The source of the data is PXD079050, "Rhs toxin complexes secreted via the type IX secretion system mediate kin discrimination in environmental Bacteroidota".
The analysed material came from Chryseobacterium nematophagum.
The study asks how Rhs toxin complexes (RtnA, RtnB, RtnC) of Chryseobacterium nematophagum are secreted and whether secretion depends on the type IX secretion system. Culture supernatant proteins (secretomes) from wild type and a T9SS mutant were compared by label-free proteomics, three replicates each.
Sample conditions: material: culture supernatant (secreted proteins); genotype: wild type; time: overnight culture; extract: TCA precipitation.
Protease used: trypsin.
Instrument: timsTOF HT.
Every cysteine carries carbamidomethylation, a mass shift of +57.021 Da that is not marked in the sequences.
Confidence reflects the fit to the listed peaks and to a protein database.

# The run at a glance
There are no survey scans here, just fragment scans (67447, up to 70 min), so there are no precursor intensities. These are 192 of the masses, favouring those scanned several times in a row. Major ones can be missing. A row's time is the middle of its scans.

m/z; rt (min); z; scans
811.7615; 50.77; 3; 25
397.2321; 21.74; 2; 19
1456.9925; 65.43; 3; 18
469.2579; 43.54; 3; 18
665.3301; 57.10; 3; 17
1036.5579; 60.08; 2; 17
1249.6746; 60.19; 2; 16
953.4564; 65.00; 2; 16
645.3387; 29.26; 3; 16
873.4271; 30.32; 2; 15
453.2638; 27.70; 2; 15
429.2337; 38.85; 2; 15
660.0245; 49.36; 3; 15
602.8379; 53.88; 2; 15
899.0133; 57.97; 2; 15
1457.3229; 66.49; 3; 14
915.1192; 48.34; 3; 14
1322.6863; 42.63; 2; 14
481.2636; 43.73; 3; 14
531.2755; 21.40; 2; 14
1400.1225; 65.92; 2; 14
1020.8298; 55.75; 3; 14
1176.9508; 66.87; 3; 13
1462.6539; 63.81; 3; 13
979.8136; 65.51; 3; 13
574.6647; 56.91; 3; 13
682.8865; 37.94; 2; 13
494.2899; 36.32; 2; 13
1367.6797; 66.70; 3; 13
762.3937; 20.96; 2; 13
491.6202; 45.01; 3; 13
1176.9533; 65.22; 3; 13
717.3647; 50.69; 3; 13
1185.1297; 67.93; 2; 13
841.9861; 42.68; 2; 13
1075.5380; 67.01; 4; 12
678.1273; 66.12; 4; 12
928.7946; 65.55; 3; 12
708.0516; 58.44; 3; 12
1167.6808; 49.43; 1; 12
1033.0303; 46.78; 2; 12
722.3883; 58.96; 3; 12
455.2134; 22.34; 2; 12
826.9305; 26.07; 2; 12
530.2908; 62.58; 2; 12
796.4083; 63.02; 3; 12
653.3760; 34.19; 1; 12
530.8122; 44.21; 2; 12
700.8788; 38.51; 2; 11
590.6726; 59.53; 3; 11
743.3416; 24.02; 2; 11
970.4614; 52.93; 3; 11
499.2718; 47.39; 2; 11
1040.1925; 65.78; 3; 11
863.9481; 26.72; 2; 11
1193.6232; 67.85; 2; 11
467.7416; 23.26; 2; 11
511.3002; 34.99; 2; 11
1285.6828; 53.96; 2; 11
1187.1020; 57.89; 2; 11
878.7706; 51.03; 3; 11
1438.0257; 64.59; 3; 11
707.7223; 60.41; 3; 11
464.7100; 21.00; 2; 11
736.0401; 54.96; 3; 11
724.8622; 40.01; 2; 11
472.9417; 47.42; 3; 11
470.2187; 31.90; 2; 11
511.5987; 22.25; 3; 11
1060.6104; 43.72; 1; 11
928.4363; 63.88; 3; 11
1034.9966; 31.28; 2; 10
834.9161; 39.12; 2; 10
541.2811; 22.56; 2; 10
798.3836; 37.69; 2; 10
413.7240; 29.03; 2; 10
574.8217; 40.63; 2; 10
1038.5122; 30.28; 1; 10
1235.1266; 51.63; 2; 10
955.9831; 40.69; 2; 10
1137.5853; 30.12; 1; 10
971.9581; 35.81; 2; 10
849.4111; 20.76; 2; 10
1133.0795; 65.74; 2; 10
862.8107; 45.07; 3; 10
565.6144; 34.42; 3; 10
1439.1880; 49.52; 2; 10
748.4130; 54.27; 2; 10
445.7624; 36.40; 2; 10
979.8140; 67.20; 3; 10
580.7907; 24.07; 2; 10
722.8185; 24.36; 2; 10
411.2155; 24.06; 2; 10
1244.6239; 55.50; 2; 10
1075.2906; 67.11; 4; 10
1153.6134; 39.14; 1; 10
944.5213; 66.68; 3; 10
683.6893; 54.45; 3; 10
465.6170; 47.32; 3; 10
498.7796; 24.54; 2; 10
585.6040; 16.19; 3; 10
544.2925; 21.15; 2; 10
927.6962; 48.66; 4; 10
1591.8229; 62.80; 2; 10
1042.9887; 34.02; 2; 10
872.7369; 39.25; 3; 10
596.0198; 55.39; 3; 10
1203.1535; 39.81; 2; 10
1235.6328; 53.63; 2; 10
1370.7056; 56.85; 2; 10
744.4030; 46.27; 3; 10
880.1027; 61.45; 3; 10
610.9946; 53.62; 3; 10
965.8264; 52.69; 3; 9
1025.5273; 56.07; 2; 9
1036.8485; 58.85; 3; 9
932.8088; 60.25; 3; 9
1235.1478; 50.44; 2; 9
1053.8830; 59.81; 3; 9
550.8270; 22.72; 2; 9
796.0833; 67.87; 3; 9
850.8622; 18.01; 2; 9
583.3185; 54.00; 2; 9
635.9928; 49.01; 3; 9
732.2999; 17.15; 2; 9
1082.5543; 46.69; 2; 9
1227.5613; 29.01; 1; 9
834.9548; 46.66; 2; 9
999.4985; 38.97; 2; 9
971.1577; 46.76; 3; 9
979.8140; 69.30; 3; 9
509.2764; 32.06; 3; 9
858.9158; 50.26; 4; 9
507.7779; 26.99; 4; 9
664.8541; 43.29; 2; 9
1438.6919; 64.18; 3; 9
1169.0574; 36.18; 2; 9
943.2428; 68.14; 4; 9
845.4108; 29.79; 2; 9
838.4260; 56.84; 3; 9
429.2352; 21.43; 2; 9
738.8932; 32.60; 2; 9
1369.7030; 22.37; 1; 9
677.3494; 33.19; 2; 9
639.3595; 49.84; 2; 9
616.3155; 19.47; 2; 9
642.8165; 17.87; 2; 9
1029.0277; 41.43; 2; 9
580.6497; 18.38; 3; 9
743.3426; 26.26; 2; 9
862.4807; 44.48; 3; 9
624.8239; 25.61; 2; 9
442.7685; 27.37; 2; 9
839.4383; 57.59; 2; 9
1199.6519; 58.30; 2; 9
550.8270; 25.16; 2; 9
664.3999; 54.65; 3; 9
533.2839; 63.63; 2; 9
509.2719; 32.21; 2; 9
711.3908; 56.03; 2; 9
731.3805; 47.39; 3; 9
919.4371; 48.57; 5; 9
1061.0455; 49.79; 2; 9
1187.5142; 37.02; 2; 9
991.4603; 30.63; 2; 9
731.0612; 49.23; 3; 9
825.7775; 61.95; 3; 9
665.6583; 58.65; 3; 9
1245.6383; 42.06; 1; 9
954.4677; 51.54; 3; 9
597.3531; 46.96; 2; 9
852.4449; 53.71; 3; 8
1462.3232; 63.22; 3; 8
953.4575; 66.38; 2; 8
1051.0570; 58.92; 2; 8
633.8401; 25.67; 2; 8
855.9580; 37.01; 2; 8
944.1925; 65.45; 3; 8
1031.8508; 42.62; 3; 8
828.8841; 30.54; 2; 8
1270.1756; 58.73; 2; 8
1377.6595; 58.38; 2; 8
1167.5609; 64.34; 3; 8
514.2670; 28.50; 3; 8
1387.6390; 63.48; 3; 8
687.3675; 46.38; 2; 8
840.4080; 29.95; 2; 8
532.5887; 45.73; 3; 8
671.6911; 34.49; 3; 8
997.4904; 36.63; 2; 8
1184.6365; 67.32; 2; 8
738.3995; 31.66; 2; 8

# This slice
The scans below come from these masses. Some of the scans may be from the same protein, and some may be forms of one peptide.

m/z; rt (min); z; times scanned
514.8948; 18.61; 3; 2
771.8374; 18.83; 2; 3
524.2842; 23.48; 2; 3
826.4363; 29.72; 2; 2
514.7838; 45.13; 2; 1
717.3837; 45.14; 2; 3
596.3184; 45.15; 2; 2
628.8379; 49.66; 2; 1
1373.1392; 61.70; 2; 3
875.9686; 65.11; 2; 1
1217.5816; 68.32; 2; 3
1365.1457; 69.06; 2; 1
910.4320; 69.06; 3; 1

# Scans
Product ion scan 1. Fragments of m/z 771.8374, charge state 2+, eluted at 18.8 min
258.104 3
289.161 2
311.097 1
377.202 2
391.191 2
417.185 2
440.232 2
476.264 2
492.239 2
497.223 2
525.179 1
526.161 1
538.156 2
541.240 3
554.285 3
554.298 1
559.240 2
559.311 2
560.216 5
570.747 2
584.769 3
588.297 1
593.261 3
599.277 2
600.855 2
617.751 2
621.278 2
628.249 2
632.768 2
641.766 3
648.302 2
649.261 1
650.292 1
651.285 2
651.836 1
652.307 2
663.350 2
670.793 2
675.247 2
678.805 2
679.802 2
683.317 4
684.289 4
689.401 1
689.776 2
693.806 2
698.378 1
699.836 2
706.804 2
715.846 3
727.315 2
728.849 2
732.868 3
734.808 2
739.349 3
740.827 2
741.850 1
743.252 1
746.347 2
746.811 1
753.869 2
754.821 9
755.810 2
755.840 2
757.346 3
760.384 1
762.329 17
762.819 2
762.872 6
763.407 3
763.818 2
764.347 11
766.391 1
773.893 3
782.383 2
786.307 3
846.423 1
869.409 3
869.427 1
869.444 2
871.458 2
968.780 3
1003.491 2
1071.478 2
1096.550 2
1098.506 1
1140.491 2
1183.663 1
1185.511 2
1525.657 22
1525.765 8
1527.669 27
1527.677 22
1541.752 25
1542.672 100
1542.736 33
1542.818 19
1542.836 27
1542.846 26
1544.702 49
Match: WGNSN(+0.98)NSVENHQR (high)
Source protein: RHS repeat protein (D1632_15390, A0A3M7L862)
Peak identities: y(3) = 440.232; y(8)^2+ = 492.239; y(9)-NH3^2+ = 541.240; y(4) = 554.285; b(5) = 560.216; y(10)^2+ = 593.261; y(11)-NH3^2+ = 641.766; y(11)^2+ = 650.292; y(12)^2+ = 678.805; y(5) = 683.317; p-H2O^2+ = 762.819; y(6) = 782.383; y(7) = 869.427; y(9) = 1098.506; y(10) = 1185.511; p = 1542.672

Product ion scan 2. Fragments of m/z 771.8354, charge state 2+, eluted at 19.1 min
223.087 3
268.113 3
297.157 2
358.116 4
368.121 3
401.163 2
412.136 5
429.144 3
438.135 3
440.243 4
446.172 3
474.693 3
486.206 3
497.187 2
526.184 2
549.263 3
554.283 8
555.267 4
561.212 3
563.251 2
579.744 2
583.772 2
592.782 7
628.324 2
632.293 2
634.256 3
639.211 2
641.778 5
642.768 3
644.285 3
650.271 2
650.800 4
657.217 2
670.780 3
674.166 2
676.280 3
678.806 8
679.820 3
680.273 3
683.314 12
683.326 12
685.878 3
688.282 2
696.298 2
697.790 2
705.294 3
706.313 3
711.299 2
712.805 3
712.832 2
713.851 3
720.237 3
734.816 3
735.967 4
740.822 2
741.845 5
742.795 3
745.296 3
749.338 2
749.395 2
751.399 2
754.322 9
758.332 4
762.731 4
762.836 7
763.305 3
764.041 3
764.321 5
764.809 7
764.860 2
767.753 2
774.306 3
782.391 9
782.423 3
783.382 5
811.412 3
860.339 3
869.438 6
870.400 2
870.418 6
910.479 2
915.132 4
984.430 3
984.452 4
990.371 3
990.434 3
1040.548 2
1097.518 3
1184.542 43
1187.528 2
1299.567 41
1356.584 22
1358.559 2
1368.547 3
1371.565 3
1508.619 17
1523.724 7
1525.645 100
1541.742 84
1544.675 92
Same precursor as scan 1 and at about the same time. A modification may sit on another residue here, which would move the fragments between the two sites. Shared peaks include that scan's y(3), y(4), y(5), y(6), y(7) and y(12)^2+.
Match: WGN(+0.98)SNNSVENHQR (very high)
Source protein: RHS repeat protein (D1632_15390, A0A3M7L862)
Peak identities: b(4)-NH3 = 429.144; y(3) = 440.243; b(4) = 446.172; y(9)^2+ = 549.263; y(4) = 554.283; y(10)-H2O^2+ = 583.772; y(10)^2+ = 592.782; y(11)-NH3^2+ = 641.778; b(6)-NH3 = 657.217; b(12)-NH3^2+ = 676.280; y(12)^2+ = 678.806; y(5) = 683.326; p-H2O^2+ = 762.836; y(6) = 782.391; b(8) = 860.339; y(7) = 869.438; y(9) = 1097.518; y(10) = 1184.542; y(11) = 1299.567; y(12) = 1356.584; b(12) = 1368.547

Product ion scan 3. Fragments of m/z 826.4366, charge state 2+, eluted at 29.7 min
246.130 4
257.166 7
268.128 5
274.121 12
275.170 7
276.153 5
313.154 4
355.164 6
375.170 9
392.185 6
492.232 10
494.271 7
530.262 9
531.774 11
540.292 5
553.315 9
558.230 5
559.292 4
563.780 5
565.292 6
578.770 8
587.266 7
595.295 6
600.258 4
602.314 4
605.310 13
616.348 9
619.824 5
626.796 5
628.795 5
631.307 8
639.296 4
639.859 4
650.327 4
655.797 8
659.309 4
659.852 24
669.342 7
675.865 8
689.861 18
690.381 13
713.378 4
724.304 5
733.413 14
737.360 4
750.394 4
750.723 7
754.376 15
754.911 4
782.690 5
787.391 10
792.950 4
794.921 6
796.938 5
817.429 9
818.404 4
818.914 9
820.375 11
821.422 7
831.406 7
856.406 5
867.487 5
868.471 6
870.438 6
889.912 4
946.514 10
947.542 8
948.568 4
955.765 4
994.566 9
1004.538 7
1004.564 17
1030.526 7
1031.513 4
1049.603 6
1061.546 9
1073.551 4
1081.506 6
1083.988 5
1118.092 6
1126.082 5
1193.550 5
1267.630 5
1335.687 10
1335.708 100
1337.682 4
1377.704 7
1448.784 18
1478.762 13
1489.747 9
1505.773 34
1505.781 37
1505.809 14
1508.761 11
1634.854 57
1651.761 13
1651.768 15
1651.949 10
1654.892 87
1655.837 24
Match: CLTQTTTIKITDEK (high)
Source protein: RHS repeat protein (D1632_15390, A0A3M7L862)
Peak identities: a(2) = 246.130; b(2) = 274.121; y(2) = 276.153; b(3) = 375.170; y(4) = 492.232; y(5) = 605.310; y(6) = 733.413; p-H2O^2+ = 817.429; y(8) = 947.542; b(9)-NH3 = 1030.526; b(13) = 1505.773
Likely also present: FGLPDEKIHNNIQK, 2+, precursor 826.94. Ions: y(2) = 275.170; b(5) = 530.262; b(6) = 659.309; y(11) = 1335.708; y(12) = 1448.784; y(13) = 1505.809

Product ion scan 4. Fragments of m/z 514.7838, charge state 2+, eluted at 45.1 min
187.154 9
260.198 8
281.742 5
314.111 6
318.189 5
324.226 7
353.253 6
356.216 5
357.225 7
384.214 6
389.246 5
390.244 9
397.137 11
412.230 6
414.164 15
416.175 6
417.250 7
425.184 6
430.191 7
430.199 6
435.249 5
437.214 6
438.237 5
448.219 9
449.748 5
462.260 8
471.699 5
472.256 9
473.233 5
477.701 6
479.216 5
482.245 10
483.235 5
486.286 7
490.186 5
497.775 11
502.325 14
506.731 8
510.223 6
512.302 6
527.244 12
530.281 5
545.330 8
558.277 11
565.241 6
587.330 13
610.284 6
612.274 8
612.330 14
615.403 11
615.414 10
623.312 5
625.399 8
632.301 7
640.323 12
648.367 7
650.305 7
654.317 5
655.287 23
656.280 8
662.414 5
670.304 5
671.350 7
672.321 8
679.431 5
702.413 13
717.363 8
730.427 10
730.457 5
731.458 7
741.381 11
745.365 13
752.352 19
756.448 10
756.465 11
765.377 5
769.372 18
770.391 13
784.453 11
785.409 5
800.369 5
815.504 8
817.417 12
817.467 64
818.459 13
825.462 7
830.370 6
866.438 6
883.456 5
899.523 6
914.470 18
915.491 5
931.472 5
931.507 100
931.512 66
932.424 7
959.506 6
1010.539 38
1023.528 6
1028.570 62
Match: PNSDILEIK (very high)
Source protein: RHS repeat protein (D1632_15390, A0A3M7L862)
Peak identities: y(2) = 260.198; ILE internal = 356.216; y(3) = 389.246; b(4)-NH3 = 397.137; b(4) = 414.164; NSDI internal = 430.191; y(4) = 502.325; b(5)-NH3 = 510.223; b(5) = 527.244; y(5) = 615.403; b(6)-NH3 = 623.312; b(6) = 640.323; y(6) = 730.427; a(7) = 741.381; b(7)-NH3 = 752.352; b(7) = 769.372; y(7) = 817.467; y(8)-NH3 = 914.470; y(8) = 931.507

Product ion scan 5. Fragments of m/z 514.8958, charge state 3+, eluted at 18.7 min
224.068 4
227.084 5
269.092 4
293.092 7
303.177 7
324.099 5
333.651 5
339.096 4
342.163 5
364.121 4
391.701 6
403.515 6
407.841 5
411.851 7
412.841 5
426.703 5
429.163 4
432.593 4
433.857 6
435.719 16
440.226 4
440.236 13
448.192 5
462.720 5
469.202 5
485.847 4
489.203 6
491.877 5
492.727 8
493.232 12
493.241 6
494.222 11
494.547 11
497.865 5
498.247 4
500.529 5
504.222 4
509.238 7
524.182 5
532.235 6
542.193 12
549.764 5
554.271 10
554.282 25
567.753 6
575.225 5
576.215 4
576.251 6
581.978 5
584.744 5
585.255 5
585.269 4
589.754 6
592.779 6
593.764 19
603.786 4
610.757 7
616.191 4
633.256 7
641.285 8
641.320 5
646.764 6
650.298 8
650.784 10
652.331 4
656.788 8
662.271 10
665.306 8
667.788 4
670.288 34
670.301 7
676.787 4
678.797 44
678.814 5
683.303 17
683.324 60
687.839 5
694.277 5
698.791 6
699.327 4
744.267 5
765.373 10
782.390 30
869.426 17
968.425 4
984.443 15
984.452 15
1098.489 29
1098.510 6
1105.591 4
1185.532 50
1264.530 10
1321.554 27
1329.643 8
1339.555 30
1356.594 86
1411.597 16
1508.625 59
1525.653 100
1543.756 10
Same neutral mass as scan 1, at another charge and at about the same time. A modification may sit on another residue here, which would move the fragments between the two sites. Recurring here: scan 1's y(4), y(5), y(6), y(7), y(9), y(10), y(11)^2+ and y(12)^2+.
Match: WGNSNN(+0.98)SVENHQR (very high)
Source protein: RHS repeat protein (D1632_15390, A0A3M7L862)
Peak identities: y(2) = 303.177; y(5)-NH3^2+ = 333.651; y(5)^2+ = 342.163; y(6)^2+ = 391.701; y(7)-NH3^2+ = 426.703; y(3) = 440.236; y(8)^2+ = 492.727; b(5)-NH3 = 542.193; y(4) = 554.282; y(10)-NH3^2+ = 584.744; y(11)-H2O^2+ = 641.285; y(11)^2+ = 650.298; y(5)-H2O = 665.306; y(12)-NH3^2+ = 670.288; y(12)^2+ = 678.797; y(5) = 683.324; b(7)-NH3 = 744.267; y(6)-NH3 = 765.373; y(6) = 782.390; y(7) = 869.426; y(8) = 984.452; y(9) = 1098.489; y(10) = 1185.532; y(12)-NH3 = 1339.555; y(12) = 1356.594

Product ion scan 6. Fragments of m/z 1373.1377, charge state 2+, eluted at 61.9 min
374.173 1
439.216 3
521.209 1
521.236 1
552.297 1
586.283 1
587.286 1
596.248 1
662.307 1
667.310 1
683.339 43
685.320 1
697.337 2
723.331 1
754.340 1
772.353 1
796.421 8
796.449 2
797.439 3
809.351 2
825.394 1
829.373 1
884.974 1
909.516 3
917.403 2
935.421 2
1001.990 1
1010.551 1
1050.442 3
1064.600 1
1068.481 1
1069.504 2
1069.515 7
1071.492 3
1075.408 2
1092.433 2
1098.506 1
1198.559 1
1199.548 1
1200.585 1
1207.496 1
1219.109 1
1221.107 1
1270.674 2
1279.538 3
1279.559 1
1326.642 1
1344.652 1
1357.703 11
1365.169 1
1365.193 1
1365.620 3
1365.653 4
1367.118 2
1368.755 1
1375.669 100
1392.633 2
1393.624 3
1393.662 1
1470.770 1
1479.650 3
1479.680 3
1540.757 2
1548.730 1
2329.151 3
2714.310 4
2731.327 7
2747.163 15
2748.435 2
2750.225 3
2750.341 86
Match: NFCVNNDDILTLQEPFQLM(+15.99)FDR (high)
Source protein: RHS repeat protein (D1632_15390, A0A3M7L862)
Peak identities: y(5) = 697.337; y(6) = 825.394; y(8) = 1069.515; b(9)-NH3 = 1075.408; b(9) = 1092.433; y(9) = 1198.559; y(12) = 1540.757

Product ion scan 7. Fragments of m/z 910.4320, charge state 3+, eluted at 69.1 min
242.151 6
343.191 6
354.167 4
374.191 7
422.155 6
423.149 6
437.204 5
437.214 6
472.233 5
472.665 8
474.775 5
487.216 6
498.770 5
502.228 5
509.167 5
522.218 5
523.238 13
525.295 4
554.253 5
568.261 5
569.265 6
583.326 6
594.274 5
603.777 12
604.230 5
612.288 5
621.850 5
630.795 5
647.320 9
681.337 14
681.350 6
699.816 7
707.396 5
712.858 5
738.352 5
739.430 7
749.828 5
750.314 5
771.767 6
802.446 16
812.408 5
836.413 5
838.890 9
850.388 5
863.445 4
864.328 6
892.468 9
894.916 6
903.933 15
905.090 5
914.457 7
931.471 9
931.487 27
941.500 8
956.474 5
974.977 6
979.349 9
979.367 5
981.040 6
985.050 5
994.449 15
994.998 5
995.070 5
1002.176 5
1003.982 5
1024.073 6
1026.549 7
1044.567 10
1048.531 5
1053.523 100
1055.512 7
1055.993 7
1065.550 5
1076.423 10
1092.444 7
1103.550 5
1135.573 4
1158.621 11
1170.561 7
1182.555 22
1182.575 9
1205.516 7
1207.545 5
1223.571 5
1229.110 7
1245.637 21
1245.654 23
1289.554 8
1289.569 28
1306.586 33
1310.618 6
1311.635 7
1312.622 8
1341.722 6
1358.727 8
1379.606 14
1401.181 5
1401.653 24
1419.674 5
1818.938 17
Relative to scan 6, the neutral mass is about 15.99 Da lighter. The peaks in common include scan 6's b(9). Moved by the same mass: scan 6's y(5) to 681.337, y(8) to 1053.523, y(9) to 1182.555.
Match: NFCVNNDDILTLQEPFQLMFDR (very high)
Source protein: RHS repeat protein (D1632_15390, A0A3M7L862)
Peak identities: b(3) = 422.155; y(3) = 437.214; QEPF internal = 502.228; y(4) = 568.261; y(5) = 681.337; b(7) = 864.328; y(7) = 956.474; b(8) = 979.349; y(8) = 1053.523; b(9) = 1092.444; y(9) = 1182.555; b(10) = 1205.516; b(11)-NH3 = 1289.554; b(11) = 1306.586; y(10) = 1310.618; b(12)-H2O = 1401.653; b(12) = 1419.674

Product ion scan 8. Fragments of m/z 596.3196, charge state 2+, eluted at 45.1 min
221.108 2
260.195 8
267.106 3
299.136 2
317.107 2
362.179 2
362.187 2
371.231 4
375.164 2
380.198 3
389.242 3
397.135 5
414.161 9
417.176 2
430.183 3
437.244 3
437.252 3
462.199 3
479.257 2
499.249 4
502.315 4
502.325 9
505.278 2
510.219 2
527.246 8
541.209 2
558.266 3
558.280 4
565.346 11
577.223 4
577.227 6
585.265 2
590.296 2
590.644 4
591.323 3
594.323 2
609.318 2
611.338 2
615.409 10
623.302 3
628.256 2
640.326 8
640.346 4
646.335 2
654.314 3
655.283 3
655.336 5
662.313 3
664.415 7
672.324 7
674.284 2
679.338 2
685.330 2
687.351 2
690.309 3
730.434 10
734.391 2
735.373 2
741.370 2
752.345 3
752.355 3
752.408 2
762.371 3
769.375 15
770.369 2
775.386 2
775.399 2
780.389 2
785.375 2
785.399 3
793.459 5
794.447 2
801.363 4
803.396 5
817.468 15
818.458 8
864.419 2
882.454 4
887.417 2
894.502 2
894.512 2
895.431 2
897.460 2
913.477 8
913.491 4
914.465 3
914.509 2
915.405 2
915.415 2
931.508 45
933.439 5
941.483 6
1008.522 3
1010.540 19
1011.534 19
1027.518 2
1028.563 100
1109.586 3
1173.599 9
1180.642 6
Relative to scan 4, this peptide measures about 163.07 Da heavier. Recurring here: that scan's y(2), y(3), y(4), y(5), y(6), y(7) and y(8). Moved by the same mass: scan 4's b(4) to 577.227 (b(5) here), b(5) to 690.309 (b(6) here), b(6) to 803.396 (b(7) here).
Match: YPNSDILEIK (very high)
Source protein: RHS repeat protein (D1632_15390, A0A3M7L862)
Peak identities: y(2) = 260.195; PNS internal = 299.136; NSD internal = 317.107; y(3)-H2O = 371.231; b(3) = 375.164; y(3) = 389.242; PNSD internal = 414.161; b(4) = 462.199; y(4) = 502.325; PNSDI internal = 527.246; b(5) = 577.227; y(5) = 615.409; a(6) = 662.313; b(6) = 690.309; y(6) = 730.434; a(7) = 775.399; b(7) = 803.396; y(7) = 817.468; y(8)-H2O = 913.491; b(8)-NH3 = 915.405; y(8) = 931.508; y(9)-NH3 = 1011.534; b(9)-H2O = 1027.518; y(9) = 1028.563

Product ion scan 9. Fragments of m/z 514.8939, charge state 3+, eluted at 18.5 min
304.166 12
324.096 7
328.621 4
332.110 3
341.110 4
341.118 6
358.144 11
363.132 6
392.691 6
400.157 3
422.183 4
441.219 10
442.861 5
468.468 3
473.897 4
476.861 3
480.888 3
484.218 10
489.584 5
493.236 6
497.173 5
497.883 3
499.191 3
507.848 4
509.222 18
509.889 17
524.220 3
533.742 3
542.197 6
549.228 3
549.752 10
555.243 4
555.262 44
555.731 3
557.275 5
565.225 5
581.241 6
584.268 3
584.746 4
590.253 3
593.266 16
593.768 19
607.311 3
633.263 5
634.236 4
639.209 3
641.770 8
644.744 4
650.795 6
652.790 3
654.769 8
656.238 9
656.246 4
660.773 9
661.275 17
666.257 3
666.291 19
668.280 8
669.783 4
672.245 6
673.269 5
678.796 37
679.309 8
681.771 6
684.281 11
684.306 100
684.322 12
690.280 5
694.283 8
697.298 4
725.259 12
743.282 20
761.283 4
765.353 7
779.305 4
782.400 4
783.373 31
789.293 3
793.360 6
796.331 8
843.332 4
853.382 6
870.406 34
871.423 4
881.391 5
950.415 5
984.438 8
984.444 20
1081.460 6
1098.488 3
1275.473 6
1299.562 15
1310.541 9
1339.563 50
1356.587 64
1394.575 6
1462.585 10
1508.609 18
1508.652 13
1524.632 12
The same neutral mass as scan 1, in a different charge state and at about the same time. A modification may sit on another residue here, which would move the fragments between the two sites. The peaks in common include scan 1's y(9), y(10)^2+ and y(12)^2+.
Match: WGNSNNSVENHQ(+0.98)R (high)
Source protein: RHS repeat protein (D1632_15390, A0A3M7L862)
Peak identities: y(2) = 304.166; y(3) = 441.219; y(8)-NH3^2+ = 484.218; p-NH3^3+ = 509.222; b(5)-NH3 = 542.197; y(9)^2+ = 549.752; y(4) = 555.262; y(10)-NH3^2+ = 584.746; y(10)^2+ = 593.266; y(10)^2+ isotope = 593.768; y(11)-NH3^2+ = 641.770; b(6)-NH3 = 656.246; y(5)-H2O = 666.291; b(6) = 673.269; y(12)^2+ = 678.796; y(5) = 684.306; b(7)-NH3 = 743.282; y(6)-H2O = 765.353; y(6) = 783.373; y(7)-NH3 = 853.382; y(7) = 870.406; y(8) = 984.444; y(9)-NH3 = 1081.460; y(9) = 1098.488; y(11) = 1299.562; y(12)-NH3 = 1339.563; y(12) = 1356.587

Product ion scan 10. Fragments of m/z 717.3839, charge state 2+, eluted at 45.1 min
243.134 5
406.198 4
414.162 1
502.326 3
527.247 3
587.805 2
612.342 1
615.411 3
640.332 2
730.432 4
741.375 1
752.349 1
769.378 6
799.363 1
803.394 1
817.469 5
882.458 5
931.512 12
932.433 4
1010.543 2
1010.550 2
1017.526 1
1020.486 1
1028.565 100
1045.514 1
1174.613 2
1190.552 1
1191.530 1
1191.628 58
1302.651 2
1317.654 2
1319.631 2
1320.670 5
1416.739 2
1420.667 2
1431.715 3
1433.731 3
Compared with scan 8, the neutral mass is about 242.13 Da heavier. Recurring here: that scan's y(4), y(5), y(6), y(7), y(8) and y(9). Shifted by that mass: scan 8's b(6) to 932.433 (b(8) here), b(7) to 1045.514 (b(9) here).
Match: IEYPNSDILEIK (very high)
Source protein: RHS repeat protein (D1632_15390, A0A3M7L862)
Peak identities: b(2) = 243.134; b(3) = 406.198; PNSD internal = 414.162; y(4) = 502.326; PNSDI internal = 527.247; y(10)-NH3^2+ = 587.805; y(5) = 615.411; PNSDIL internal = 640.332; y(6) = 730.432; y(7) = 817.469; y(8) = 931.512; b(8) = 932.433; y(9)-H2O = 1010.550; a(9) = 1017.526; y(9) = 1028.565; b(9) = 1045.514; y(10) = 1191.628; y(11)-H2O = 1302.651; y(11) = 1320.670

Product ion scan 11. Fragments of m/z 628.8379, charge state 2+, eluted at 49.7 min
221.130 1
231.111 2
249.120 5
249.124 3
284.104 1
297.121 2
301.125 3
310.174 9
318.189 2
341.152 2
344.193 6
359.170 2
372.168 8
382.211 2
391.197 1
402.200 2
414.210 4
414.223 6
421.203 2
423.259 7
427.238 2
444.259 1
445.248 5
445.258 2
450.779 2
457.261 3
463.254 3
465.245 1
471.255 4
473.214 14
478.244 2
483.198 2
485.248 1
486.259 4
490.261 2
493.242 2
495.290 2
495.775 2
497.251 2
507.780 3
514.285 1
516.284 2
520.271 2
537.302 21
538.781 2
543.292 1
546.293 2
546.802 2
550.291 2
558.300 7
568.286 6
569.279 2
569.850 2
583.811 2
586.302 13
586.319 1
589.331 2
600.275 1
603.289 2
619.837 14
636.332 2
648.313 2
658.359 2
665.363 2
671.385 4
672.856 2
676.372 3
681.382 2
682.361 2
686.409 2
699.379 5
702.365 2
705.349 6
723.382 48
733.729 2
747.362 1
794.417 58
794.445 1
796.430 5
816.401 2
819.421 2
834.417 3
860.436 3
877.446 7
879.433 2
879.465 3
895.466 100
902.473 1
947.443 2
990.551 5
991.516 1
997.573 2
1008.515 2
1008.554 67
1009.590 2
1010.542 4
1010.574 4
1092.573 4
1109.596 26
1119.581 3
Match: FTITAWNLYK (very high)
Source protein: RHS repeat protein (D1632_15390, A0A3M7L862)
Peak identities: a(2) = 221.130; b(2)-H2O = 231.111; b(2) = 249.124; y(2) = 310.174; b(3)-H2O = 344.193; TAW internal = 359.170; AWN internal = 372.168; NLY internal = 391.197; WNL internal = 414.210; y(3) = 423.259; b(4)-H2O = 445.248; b(4) = 463.254; TAWN internal = 473.214; AWNL internal = 485.248; y(8)-H2O^2+ = 495.775; b(5)-H2O = 516.284; y(4)-NH3 = 520.271; y(4) = 537.302; y(9)-H2O^2+ = 546.293; p-H2O^2+ = 619.837; b(6)-H2O = 702.365; y(5) = 723.382; y(6) = 794.417; b(7)-H2O = 816.401; b(7) = 834.417; y(7)-H2O = 877.446; y(7) = 895.466; y(8)-NH3 = 991.516; y(8) = 1008.554; y(9)-NH3 = 1092.573; y(9) = 1109.596

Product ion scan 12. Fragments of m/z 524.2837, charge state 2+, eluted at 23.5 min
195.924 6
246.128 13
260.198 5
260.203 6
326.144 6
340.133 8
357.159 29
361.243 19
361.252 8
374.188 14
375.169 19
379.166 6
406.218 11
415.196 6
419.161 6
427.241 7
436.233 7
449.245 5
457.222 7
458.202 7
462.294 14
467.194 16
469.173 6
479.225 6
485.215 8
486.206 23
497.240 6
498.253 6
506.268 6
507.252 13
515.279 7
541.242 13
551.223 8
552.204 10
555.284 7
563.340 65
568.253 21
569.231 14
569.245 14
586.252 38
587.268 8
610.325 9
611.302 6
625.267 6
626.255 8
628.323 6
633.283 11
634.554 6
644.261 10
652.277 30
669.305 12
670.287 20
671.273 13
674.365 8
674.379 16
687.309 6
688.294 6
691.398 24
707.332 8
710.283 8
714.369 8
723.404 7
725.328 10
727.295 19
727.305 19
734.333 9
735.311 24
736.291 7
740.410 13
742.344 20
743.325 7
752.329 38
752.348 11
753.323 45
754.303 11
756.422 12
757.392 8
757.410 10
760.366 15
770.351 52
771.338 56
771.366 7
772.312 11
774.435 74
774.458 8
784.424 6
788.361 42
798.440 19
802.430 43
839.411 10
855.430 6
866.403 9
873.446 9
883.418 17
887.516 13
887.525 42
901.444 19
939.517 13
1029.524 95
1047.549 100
Match: CLT(-18.01)QTTTIK (high)
Source protein: RHS repeat protein (D1632_15390, A0A3M7L862)
Peak identities: a(2) = 246.128; y(2) = 260.198; b(3) = 357.159; y(3) = 361.243; a(4) = 457.222; y(4) = 462.294; b(4) = 485.215; p-H2O^2+ = 515.279; y(5) = 563.340; b(5)-H2O = 568.253; b(5)-NH3 = 569.245; b(6)-H2O = 669.305; b(6)-NH3 = 670.287; y(6)-NH3 = 674.379; b(6) = 687.309; y(6) = 691.398; y(7)-H2O = 756.422; y(7)-NH3 = 757.410; a(7) = 760.366; b(7)-H2O = 770.351; b(7)-NH3 = 771.338; y(7) = 774.435; b(7) = 788.361; a(8) = 873.446; y(8) = 887.516; b(8) = 901.444; p = 1047.549

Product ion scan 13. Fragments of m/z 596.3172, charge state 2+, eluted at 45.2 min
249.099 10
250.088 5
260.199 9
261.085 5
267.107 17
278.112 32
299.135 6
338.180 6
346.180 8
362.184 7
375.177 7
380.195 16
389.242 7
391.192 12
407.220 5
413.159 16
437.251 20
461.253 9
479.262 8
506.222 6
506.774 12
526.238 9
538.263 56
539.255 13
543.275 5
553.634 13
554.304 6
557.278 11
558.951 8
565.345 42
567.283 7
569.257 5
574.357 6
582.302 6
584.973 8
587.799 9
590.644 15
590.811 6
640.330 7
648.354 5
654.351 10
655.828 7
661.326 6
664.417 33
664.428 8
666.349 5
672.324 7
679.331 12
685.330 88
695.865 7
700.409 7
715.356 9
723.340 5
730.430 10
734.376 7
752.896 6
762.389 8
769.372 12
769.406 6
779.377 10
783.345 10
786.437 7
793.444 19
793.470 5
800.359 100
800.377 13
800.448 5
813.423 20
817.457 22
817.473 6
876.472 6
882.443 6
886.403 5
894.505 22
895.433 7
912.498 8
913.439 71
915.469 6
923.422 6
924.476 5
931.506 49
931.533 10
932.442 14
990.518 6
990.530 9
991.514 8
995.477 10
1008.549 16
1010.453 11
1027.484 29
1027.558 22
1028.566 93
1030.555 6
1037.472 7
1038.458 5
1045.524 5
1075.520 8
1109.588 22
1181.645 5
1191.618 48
The same precursor as scan 8 and at about the same time. Shared peaks include that scan's y(2), y(3), y(6), y(7), y(8) and y(9).
Match: YPNSDILEIK (high)
Source protein: RHS repeat protein (D1632_15390, A0A3M7L862)
Peak identities: y(2) = 260.199; y(3) = 389.242; p-NH3^2+ = 587.799; y(6) = 730.430; y(7)-NH3 = 800.448; y(7) = 817.473; y(8) = 931.506; b(8) = 932.442; y(9) = 1028.566; b(9) = 1045.524

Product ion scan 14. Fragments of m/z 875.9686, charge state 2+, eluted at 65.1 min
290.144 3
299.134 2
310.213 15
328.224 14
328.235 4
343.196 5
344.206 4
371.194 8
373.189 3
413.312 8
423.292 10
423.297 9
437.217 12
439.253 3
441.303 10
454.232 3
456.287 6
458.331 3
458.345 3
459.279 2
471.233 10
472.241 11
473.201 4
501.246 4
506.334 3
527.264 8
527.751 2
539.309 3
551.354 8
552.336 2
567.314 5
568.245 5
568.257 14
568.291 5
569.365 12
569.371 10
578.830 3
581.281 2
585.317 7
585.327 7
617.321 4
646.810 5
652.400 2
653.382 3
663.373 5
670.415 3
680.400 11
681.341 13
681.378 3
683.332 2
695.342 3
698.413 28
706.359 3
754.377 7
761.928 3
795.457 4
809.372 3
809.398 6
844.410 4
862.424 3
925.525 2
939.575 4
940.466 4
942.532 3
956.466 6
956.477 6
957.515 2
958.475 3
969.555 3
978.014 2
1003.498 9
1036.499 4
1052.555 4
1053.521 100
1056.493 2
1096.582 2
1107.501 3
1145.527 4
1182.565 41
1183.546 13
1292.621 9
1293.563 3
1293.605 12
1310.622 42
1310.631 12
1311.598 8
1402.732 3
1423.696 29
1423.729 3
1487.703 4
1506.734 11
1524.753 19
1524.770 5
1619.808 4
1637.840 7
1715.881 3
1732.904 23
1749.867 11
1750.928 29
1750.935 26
Relative to scan 7, the neutral mass is about 978.35 Da lighter. Shared peaks include that scan's y(3), y(4), y(5), y(7), y(8), y(9) and y(10).
Match: ILTLQEPFQLMFDR (very high)
Source protein: RHS repeat protein (D1632_15390, A0A3M7L862)
Peak identities: y(2) = 290.144; b(3)-H2O = 310.213; b(3) = 328.224; TLQ internal = 343.196; LQE internal = 371.194; PFQ internal = 373.189; a(4) = 413.312; b(4)-H2O = 423.297; y(3) = 437.217; b(4) = 441.303; TLQE internal = 472.241; y(8)^2+ = 527.264; b(5)-H2O = 551.354; b(5)-NH3 = 552.336; y(4) = 568.257; b(5) = 569.365; y(10)-H2O^2+ = 646.810; a(6) = 670.415; b(6)-H2O = 680.400; y(5) = 681.341; b(6)-NH3 = 681.378; b(6) = 698.413; y(12)-NH3^2+ = 754.377; b(7) = 795.457; y(6) = 809.398; b(8) = 942.532; y(7) = 956.466; y(8)-NH3 = 1036.499; y(8) = 1053.521; y(9) = 1182.565; y(10)-H2O = 1292.621; y(10)-NH3 = 1293.605; y(10) = 1310.622; y(11) = 1423.696; y(12)-H2O = 1506.734; y(12) = 1524.753; y(13)-H2O = 1619.808; y(13) = 1637.840; p = 1750.928

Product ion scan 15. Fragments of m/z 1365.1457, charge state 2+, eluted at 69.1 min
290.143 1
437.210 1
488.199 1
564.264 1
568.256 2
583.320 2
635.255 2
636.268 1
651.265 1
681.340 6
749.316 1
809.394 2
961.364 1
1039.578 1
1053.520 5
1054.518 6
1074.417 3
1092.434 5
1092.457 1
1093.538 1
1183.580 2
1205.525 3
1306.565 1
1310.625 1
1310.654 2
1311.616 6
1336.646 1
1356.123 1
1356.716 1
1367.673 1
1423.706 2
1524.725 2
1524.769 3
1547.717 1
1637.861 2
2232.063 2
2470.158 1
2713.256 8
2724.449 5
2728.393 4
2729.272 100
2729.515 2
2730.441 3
Same neutral mass as scan 7, at another charge and at about the same time. The peaks in common include that scan's b(9), b(10), b(11), y(3), y(4), y(5), y(8) and y(10).
Match: NFCVNNDDILTLQEPFQLMFDR (very high)
Source protein: RHS repeat protein (D1632_15390, A0A3M7L862)
Peak identities: y(2) = 290.143; y(3) = 437.210; y(4) = 568.256; b(5) = 635.255; y(5) = 681.340; b(6) = 749.316; y(6) = 809.394; b(8)-H2O = 961.364; y(8) = 1053.520; y(8) isotope = 1054.518; b(9)-H2O = 1074.417; b(9) = 1092.434; b(10) = 1205.525; b(11) = 1306.565; y(10) = 1310.625; p-H2O^2+ = 1356.123; y(11) = 1423.706; y(12) = 1524.769; b(13) = 1547.717; y(13) = 1637.861; p = 2729.272

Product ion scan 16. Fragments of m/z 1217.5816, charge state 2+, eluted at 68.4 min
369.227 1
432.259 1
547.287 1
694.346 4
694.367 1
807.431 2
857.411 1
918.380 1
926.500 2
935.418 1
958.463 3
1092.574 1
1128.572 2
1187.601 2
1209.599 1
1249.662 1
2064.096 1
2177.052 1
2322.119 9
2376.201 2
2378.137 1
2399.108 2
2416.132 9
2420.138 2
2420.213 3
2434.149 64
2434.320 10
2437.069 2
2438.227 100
Match: QEFSVTNESYSAGNLLFDGTVR (high)
Source protein: RHS repeat protein (D1632_15390, A0A3M7L862)
Peak identities: y(4) = 432.259; y(5) = 547.287; y(6) = 694.346; y(7) = 807.431; b(8)-NH3 = 918.380; b(8) = 935.418; y(12) = 1249.662; y(20) = 2177.052; p = 2434.149

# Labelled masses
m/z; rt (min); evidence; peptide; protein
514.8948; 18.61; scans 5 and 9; WGNSNN(+0.98)SVENHQR; RHS repeat protein (A0A3M7L862)
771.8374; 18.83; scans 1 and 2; WGN(+0.98)SNNSVENHQR; RHS repeat protein (A0A3M7L862)
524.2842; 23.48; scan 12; CLT(-18.01)QTTTIK; RHS repeat protein (A0A3M7L862)
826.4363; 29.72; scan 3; CLTQTTTIKITDEK; RHS repeat protein (A0A3M7L862)
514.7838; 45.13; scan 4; PNSDILEIK; RHS repeat protein (A0A3M7L862)
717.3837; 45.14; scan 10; IEYPNSDILEIK; RHS repeat protein (A0A3M7L862)
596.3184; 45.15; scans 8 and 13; YPNSDILEIK; RHS repeat protein (A0A3M7L862)
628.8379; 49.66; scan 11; FTITAWNLYK; RHS repeat protein (A0A3M7L862)
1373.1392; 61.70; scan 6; NFCVNNDDILTLQEPFQLM(+15.99)FDR; RHS repeat protein (A0A3M7L862)
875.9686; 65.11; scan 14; ILTLQEPFQLMFDR; RHS repeat protein (A0A3M7L862)
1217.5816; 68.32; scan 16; QEFSVTNESYSAGNLLFDGTVR; RHS repeat protein (A0A3M7L862)
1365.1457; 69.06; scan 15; NFCVNNDDILTLQEPFQLMFDR; RHS repeat protein (A0A3M7L862)
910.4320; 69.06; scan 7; NFCVNNDDILTLQEPFQLMFDR; RHS repeat protein (A0A3M7L862)

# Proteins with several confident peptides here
- Scans 1, 2, 3, 4, 5, 6, 7, 8, 9, 10, 11, 12, 13, 14, 15 and 16: 10 peptides of RHS repeat protein (D1632_15390, A0A3M7L862). These scans cover residues 224-237, 265-286, 298-319 and 325-359 of its 1014 residues.